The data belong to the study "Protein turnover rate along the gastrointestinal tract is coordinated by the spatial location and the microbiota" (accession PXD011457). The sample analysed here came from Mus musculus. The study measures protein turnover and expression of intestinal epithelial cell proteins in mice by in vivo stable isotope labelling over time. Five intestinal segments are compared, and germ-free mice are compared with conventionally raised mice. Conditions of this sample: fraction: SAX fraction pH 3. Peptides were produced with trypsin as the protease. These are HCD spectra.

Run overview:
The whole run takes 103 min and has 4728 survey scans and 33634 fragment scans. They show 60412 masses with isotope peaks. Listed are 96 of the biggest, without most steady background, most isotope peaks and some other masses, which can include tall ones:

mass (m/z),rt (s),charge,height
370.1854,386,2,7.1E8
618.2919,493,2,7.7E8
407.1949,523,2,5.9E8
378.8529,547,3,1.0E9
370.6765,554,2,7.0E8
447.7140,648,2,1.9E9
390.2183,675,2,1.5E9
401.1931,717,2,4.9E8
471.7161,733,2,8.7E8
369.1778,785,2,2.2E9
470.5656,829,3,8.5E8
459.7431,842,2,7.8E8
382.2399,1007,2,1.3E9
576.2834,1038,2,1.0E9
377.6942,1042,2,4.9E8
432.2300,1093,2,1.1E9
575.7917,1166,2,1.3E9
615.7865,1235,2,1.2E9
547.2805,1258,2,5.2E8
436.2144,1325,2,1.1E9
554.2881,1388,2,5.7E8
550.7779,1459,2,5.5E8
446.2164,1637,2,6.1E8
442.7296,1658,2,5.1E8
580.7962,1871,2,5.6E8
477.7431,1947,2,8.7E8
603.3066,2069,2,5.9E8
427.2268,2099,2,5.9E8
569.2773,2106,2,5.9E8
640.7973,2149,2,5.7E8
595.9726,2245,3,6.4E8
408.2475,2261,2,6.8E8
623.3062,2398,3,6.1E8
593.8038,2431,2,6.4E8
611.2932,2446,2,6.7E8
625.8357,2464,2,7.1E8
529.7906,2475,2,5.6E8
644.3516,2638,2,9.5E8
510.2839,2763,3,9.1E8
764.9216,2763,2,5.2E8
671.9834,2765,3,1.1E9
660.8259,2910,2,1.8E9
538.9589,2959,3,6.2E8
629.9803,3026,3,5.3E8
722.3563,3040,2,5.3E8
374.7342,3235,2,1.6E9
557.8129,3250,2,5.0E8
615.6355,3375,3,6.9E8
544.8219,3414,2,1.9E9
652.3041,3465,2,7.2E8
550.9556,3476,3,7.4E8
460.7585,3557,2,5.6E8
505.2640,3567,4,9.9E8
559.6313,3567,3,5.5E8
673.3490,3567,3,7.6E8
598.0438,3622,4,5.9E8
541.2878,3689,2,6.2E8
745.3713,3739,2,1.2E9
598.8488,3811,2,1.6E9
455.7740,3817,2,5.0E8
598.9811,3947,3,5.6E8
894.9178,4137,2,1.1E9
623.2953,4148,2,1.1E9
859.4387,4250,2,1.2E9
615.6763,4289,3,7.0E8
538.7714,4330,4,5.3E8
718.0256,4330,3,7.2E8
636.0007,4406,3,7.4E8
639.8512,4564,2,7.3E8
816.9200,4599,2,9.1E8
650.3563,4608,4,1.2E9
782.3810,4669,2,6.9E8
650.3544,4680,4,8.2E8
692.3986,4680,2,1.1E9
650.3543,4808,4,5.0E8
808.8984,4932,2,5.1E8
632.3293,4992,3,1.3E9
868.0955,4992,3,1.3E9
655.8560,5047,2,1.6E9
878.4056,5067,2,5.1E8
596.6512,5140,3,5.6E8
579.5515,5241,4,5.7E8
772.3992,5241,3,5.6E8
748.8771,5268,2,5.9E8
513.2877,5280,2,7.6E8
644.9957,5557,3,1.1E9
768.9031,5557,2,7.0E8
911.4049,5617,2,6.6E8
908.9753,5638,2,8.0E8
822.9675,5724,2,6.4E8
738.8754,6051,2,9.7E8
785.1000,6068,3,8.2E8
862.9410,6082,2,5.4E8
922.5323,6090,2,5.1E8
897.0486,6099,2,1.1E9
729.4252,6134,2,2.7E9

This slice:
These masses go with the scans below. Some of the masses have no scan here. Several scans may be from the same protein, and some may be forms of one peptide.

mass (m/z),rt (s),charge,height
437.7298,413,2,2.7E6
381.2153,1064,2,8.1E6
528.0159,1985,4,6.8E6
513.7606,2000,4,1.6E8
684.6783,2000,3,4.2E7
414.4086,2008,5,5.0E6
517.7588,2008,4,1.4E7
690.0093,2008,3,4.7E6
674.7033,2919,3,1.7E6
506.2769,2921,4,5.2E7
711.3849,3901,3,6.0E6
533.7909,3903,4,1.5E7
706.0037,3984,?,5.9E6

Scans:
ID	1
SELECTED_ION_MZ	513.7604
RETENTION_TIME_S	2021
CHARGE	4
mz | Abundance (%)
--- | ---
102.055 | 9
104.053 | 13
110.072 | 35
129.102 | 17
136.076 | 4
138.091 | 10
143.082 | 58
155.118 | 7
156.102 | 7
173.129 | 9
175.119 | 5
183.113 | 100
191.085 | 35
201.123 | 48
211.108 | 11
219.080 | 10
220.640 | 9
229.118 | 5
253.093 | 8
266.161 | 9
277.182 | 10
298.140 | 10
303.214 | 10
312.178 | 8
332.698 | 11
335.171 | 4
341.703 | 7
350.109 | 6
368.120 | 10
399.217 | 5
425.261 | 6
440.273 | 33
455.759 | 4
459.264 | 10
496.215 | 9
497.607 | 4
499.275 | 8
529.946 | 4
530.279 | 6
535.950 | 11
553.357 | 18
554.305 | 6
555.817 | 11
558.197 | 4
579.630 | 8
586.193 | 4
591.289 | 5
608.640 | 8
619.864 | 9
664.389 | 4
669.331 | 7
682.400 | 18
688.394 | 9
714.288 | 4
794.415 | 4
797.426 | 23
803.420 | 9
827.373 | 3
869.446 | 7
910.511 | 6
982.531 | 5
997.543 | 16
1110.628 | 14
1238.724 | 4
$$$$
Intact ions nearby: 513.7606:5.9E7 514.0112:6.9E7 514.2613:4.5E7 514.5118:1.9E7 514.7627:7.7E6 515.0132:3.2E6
Top hit: EVSMDDHKLSLDELHRK
Match confidence: secure, 99%
Protein: Sodium/potassium-transporting ATPase subunit alpha-1 (Atp1a1, Q8VDN2)
Peak annotations: a2 = 201.123, int(SM-CO) = 191.085, imm(H) = 110.072, y3 = 440.273, y6 = 797.426, y5 = 682.400, y4 = 553.357, y1-H2O = 129.102, y8 = 997.543, y9 = 1110.628, imm(M) = 104.053, y9^2+ = 555.817, y5-H2O^2+ = 332.698, y13^3+ = 535.950, b2-H2O = 211.108, y11^3+ = 459.264, y2 = 303.214, int(SM) = 219.080, y4^2+ = 277.182, b3-H2O = 298.140, int(DDH) = 368.120, y13^2+ = 803.420, int(HK) = 266.161, y10^2+ = 619.864, int(DDHK) = 496.215, y11^2+ = 688.394, y3^2+ = 220.640, a1 = 102.055, y8^2+ = 499.275, y15^3+ = 608.640, int(DH) = 253.093, y14^3+ = 579.630, y5^2+ = 341.703, y7 = 910.511, b2 = 229.118, y6^2+ = 399.217, y13-H2O^2+ = 794.415, y5-H2O = 664.389, y7^2+ = 455.759, y10 = 1238.724, y12^3+ = 497.607

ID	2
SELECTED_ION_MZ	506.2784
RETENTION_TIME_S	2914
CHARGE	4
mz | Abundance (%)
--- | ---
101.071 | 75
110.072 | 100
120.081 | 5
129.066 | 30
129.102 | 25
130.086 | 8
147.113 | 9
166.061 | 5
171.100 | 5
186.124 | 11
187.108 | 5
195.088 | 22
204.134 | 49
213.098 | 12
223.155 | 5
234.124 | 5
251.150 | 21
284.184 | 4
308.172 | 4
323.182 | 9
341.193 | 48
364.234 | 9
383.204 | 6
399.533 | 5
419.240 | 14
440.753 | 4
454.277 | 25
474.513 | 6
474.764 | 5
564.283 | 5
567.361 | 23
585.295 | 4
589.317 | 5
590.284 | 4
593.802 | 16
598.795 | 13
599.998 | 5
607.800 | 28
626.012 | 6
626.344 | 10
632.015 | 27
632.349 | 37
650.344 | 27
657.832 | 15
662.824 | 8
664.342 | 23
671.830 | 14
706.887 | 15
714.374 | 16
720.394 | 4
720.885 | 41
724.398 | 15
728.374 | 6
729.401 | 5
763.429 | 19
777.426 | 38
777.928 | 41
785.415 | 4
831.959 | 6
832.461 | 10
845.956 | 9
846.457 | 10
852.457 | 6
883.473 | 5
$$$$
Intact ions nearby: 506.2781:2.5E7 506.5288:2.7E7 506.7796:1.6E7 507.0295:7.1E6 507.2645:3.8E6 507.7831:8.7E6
Top hit: GAPERILDRC(cam)SSILLHGK
Match confidence: probable, 90%
Protein: Sodium/potassium-transporting ATPase subunit alpha-1 (Atp1a1, Q8VDN2)
Peak annotations: imm(H) = 110.072, a2 = 101.071, y2 = 204.134, y3 = 341.193, y16^3+ M+1 = 632.349, b2 = 129.066, y16^3+ = 632.015, y1-H2O = 129.102, y4 = 454.277, y5 = 567.361, int(HG) = 195.088, int(LH) = 251.150, int(PERILD) = 724.398, b12^2+ = 671.830, y2-H2O = 186.124, y3-H2O = 323.182, int(LLH) = 364.234, y1 = 147.113, y1-NH3 = 130.086, b12-H2O^2+ = 662.824, b13^2+ = 728.374, b8 = 852.457, int(PER) = 383.204, y3^2+ = 171.100, y2-NH3 = 187.108, int(LH-CO) = 223.155, y5^2+ = 284.184, int(LHG) = 308.172

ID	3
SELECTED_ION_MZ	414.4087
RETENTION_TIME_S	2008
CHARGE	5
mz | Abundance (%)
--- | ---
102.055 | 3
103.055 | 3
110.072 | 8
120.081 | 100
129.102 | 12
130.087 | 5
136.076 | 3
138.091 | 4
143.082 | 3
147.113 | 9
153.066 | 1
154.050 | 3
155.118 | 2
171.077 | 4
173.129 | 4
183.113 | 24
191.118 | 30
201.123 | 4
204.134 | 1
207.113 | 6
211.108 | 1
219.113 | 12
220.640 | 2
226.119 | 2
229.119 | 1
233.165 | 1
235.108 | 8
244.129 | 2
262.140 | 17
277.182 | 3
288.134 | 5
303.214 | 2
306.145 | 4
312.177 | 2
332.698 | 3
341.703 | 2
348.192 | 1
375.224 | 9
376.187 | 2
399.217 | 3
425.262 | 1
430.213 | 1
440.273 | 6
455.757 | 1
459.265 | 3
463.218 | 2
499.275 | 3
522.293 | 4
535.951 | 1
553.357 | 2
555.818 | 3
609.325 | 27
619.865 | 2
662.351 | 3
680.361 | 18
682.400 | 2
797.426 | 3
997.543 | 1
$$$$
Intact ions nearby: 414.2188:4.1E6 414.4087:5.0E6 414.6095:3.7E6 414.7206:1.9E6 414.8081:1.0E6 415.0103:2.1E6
Relative to scan 1, this peptide measures about 15.99 Da heavier. Recurring here: scan 1's y6^2+, y7^2+, y8, y8^2+, y9^2+, y10^2+, y11^3+ and y13^3+.
Top hit: EVSM(ox)DDHKLSLDELHRK
Match confidence: secure, 99%
Protein: Sodium/potassium-transporting ATPase subunit alpha-1 (Atp1a1, Q8VDN2)
Peak annotations: y1-H2O = 129.102, y1 = 147.113, imm(H) = 110.072, y3 = 440.273, y1-NH3 = 130.087, a2 = 201.123, y4^2+ = 277.182, y9^2+ = 555.818, y5-H2O^2+ = 332.698, y6 = 797.426, y6^2+ = 399.217, a1 = 102.055, y8^2+ = 499.275, y11^3+ = 459.265, y3^2+ = 220.640, y2 = 303.214, y4 = 553.357, y5 = 682.400, y5^2+ = 341.703, y10^2+ = 619.865, y7^2+ = 455.757, b2 = 229.119, y13^3+ = 535.951, y8 = 997.543, b2-H2O = 211.108

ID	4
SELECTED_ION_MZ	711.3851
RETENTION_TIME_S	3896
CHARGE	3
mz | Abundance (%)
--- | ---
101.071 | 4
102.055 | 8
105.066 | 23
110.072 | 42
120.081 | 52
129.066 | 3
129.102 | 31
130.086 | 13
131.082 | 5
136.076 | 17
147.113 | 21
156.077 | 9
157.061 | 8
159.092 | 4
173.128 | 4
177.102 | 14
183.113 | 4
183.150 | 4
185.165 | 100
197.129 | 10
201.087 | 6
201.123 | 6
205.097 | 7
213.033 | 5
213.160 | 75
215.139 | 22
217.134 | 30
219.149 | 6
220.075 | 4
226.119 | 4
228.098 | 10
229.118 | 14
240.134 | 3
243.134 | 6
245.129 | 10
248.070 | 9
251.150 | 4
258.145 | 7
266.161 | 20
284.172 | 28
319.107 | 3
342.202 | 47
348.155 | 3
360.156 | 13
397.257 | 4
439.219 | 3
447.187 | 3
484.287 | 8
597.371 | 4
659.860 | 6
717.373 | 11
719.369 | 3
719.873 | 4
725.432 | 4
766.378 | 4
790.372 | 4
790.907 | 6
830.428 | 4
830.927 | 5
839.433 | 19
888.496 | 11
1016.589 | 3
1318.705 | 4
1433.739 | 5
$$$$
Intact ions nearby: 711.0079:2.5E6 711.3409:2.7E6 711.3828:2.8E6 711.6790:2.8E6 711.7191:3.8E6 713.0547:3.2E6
Top hit: IVEIPFN(deam)STNKYQLSIHK
Match confidence: secure, 98%
Protein: Sodium/potassium-transporting ATPase subunit alpha-1 (Atp1a1, Q8VDN2)
Peak annotations: a2 = 185.165, b2 = 213.160, imm(F) = 120.081, b3 = 342.202, imm(H) = 110.072, y1-H2O = 129.102, int(PF-CO) = 217.134, y2 = 284.172, int(EI-CO) = 215.139, y1 = 147.113, y2-H2O = 266.161, y14^2+ = 839.433, imm(Y) = 136.076, int(VE) = 229.118, int(PFN(deam)) = 360.156, y1-NH3 = 130.086, y12^2+ = 717.373, y7 = 888.496, int(PF) = 245.129, y4 = 484.287, imm(E) = 102.055, y11^2+ = 659.860, int(EI) = 243.134, y13^2+ = 790.907, int(LS) = 201.123, y14-NH3^2+ = 830.927, y12 = 1433.739, y14-H2O^2+ = 830.428, int(LS-CO) = 173.128, y3 = 397.257, int(IH) = 251.150, y6 = 725.432, imm(Q) = 101.071, y5 = 597.371, int(LS-H2O) = 183.113, y11 = 1318.705, y8 = 1016.589, int(PFN(deam)S) = 447.187

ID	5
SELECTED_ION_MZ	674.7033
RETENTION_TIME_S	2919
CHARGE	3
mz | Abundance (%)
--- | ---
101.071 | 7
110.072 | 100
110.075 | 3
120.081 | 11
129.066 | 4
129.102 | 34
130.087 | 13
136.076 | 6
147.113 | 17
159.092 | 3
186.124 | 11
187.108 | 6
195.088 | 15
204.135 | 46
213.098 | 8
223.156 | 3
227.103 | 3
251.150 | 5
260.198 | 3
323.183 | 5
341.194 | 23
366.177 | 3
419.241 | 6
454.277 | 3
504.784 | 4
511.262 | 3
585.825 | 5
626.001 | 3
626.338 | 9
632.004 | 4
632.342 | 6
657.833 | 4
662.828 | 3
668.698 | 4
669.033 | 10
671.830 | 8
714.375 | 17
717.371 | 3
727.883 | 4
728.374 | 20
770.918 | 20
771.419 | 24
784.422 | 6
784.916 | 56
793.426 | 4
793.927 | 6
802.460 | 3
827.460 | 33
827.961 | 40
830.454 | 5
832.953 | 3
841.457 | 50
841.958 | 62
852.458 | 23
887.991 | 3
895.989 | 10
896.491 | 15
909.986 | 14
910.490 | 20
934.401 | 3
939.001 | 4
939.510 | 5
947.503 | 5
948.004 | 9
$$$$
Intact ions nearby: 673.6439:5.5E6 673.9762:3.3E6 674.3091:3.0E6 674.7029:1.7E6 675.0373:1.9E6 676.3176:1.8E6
The same neutral mass as scan 2, at another charge and at about the same time. The peaks in common include that scan's b2, b8, b12^2+, b13^2+, y1, y2, y3 and y4.
Top hit: GAPERILDRC(cam)SSILLHGK
Match confidence: secure, 99%
Protein: Sodium/potassium-transporting ATPase subunit alpha-1 (Atp1a1, Q8VDN2)
Peak annotations: imm(H) = 110.072, b15^2+ M+1 = 841.958, b14^2+ = 784.916, b15^2+ = 841.457, y2 = 204.135, y1-H2O = 129.102, y3 = 341.194, b8 = 852.458, b16^2+ M+1 = 910.490, b13^2+ = 728.374, y1 = 147.113, int(HG) = 195.088, b16^2+ = 909.986, y1-NH3 = 130.087, y2-H2O = 186.124, precursor-NH3^3+ = 669.033, b12^2+ = 671.830, a2 = 101.071, y2-NH3 = 187.108, int(LH) = 251.150, y16-NH3^2+ M+1 = 939.510, y3-H2O = 323.183, y10^2+ = 585.825, b2 = 129.066, y16-NH3^2+ = 939.001, b9^2+ = 504.784, precursor-H2O^3+ = 668.698, int(LH-CO) = 223.156, b5 = 511.262, y4 = 454.277, int(PE) = 227.103, b12-H2O^2+ = 662.828

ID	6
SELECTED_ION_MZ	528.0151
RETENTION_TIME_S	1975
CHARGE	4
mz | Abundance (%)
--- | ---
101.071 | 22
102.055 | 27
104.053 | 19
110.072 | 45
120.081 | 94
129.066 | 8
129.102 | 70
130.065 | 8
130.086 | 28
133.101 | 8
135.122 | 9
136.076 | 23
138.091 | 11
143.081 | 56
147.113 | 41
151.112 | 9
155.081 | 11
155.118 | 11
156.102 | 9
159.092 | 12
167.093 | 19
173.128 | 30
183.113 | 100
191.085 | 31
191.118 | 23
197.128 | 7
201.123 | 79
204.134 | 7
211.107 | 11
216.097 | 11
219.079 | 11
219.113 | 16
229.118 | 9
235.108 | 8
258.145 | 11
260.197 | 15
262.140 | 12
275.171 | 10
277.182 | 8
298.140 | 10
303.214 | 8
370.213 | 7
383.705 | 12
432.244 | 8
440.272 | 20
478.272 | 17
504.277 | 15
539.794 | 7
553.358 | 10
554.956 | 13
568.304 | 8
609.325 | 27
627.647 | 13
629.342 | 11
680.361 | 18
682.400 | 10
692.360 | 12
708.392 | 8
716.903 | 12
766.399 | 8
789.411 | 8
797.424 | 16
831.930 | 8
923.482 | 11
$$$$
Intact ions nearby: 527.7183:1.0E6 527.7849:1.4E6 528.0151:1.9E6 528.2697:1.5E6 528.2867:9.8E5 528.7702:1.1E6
Top hit: EVSMDDH(cam)KLSLDELHRK
Match confidence: uncertain, 45%
Other contenders: EVSMDDHK(cam)LSLDELHRK - outside chance, 25%
Protein: Sodium/potassium-transporting ATPase subunit alpha-1 (Atp1a1, Q8VDN2), if the peptide is right
Peak annotations (first sequence): a2 = 201.123, y1-H2O = 129.102, imm(H) = 110.072, y1 = 147.113, y1-NH3 = 130.086, a1 = 102.055, y3 = 440.272, imm(M) = 104.053, y11^3+ = 478.272, y6 = 797.424, y13^3+ = 554.956, y15^3+ = 627.647, y11^2+ = 716.903, b2-H2O = 211.107, y5 = 682.400, b3-H2O = 298.140, y4 = 553.358, b2 = 229.118, y4^2+ = 277.182, y11-NH3^2+ = 708.392, y13^2+ = 831.930, y2 = 303.214

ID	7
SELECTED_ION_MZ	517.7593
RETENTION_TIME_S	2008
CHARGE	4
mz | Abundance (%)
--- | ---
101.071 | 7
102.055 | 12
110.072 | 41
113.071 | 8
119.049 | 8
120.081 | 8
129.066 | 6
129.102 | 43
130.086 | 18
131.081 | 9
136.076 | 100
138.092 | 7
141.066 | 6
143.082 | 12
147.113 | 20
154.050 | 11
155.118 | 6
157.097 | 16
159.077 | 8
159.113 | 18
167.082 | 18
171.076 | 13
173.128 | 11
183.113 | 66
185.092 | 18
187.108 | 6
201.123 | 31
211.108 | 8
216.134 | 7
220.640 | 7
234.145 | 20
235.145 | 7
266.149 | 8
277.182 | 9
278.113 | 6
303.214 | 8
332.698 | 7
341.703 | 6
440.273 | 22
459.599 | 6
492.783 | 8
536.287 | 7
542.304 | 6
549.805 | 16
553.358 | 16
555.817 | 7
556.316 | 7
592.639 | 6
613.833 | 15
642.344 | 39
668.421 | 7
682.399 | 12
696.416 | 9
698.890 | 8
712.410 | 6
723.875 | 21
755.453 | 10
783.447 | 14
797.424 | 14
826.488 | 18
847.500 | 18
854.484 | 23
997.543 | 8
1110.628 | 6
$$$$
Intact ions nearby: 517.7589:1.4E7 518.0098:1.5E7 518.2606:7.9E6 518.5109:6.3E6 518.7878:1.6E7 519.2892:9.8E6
Same neutral mass as scan 3, in a different charge state and at about the same time. The peaks in common include scan 3's y3^2+, y4, y4^2+, y5, y5^2+, y6, y8 and y9^2+.
Top hit: EVSM(ox)DDHKLSLDELHRK
Match confidence: secure, 99%
Protein: Sodium/potassium-transporting ATPase subunit alpha-1 (Atp1a1, Q8VDN2)
Peak annotations: y1-H2O = 129.102, imm(H) = 110.072, a2 = 201.123, y3 = 440.273, y1 = 147.113, y1-NH3 = 130.086, y4 = 553.358, y6 = 797.424, y5 = 682.399, a1 = 102.055, y4^2+ = 277.182, b2-H2O = 211.108, y8 = 997.543, y2 = 303.214, y3^2+ = 220.640, y5-H2O^2+ = 332.698, y9^2+ M+1 = 556.316, y9^2+ = 555.817, y5^2+ = 341.703, y9 = 1110.628

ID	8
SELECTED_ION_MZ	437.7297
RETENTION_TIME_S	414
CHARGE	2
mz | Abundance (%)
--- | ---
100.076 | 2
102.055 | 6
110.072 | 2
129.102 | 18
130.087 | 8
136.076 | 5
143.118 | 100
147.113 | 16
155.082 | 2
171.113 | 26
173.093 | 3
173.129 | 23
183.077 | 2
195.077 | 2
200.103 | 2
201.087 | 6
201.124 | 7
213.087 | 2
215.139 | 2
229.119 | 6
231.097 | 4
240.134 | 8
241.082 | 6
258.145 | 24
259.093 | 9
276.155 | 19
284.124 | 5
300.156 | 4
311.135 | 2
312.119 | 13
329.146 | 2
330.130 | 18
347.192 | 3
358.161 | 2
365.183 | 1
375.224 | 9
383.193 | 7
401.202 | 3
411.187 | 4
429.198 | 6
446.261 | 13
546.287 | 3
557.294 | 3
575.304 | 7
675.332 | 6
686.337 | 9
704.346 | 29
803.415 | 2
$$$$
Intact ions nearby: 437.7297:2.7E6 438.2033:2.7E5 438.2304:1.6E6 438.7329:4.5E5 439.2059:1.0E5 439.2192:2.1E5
Top hit: AVEEAVEK
Match confidence: secure, 99%
Protein: Conserved oligomeric Golgi complex subunit 8 (Cog8, Q9JJA2)
Peak annotations: a2 = 143.118, y6 = 704.346, b2 = 171.113, y2-H2O = 258.145, y2 = 276.155, int(EEA) = 330.130, y1-H2O = 129.102, y1 = 147.113, y4 = 446.261, int(EEA-H2O) = 312.119, y3 = 375.224, int(EE) = 259.093, y6-H2O = 686.337, y1-NH3 = 130.087, y5 = 575.304, int(VE-CO) = 201.124, imm(E) = 102.055, b4 = 429.198, int(EE-H2O) = 241.082, int(EA) = 201.087, int(VE) = 229.119, b4-H2O = 411.187, b3 = 300.156, int(EE-CO) = 231.097, a4 = 401.202, y5-H2O = 557.294, int(EA-CO) = 173.093, int(EA-H2O) = 183.077, int(VEE) = 358.161, y7 = 803.415

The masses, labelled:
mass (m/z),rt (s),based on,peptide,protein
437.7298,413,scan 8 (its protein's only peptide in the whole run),AVEEAVEK,Cog8 (rests on one peptide)
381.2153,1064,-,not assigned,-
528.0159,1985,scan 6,EVSMDDH(cam)KLSLDELHRK (only a guess),"Atp1a1, if the peptide is right"
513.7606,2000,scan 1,EVSMDDHKLSLDELHRK,Atp1a1
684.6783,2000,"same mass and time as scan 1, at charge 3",EVSMDDHKLSLDELHRK,Atp1a1
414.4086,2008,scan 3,EVSM(ox)DDHKLSLDELHRK,Atp1a1
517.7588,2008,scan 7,EVSM(ox)DDHKLSLDELHRK,Atp1a1
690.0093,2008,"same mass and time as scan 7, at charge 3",EVSM(ox)DDHKLSLDELHRK,Atp1a1
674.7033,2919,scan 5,GAPERILDRC(cam)SSILLHGK,Atp1a1
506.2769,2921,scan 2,GAPERILDRC(cam)SSILLHGK,Atp1a1
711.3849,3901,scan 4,IVEIPFN(deam)STNKYQLSIHK,Atp1a1
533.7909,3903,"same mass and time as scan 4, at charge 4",IVEIPFN(deam)STNKYQLSIHK,Atp1a1
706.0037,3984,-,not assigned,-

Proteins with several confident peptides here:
- Scans 1, 2, 3, 4, 5 and 7: 3 peptides of Sodium/potassium-transporting ATPase subunit alpha-1 (Atp1a1, Q8VDN2). These scans cover residues 38-54, 477-494 and 509-526 of its 1023 residues. Scan 6 may belong here too.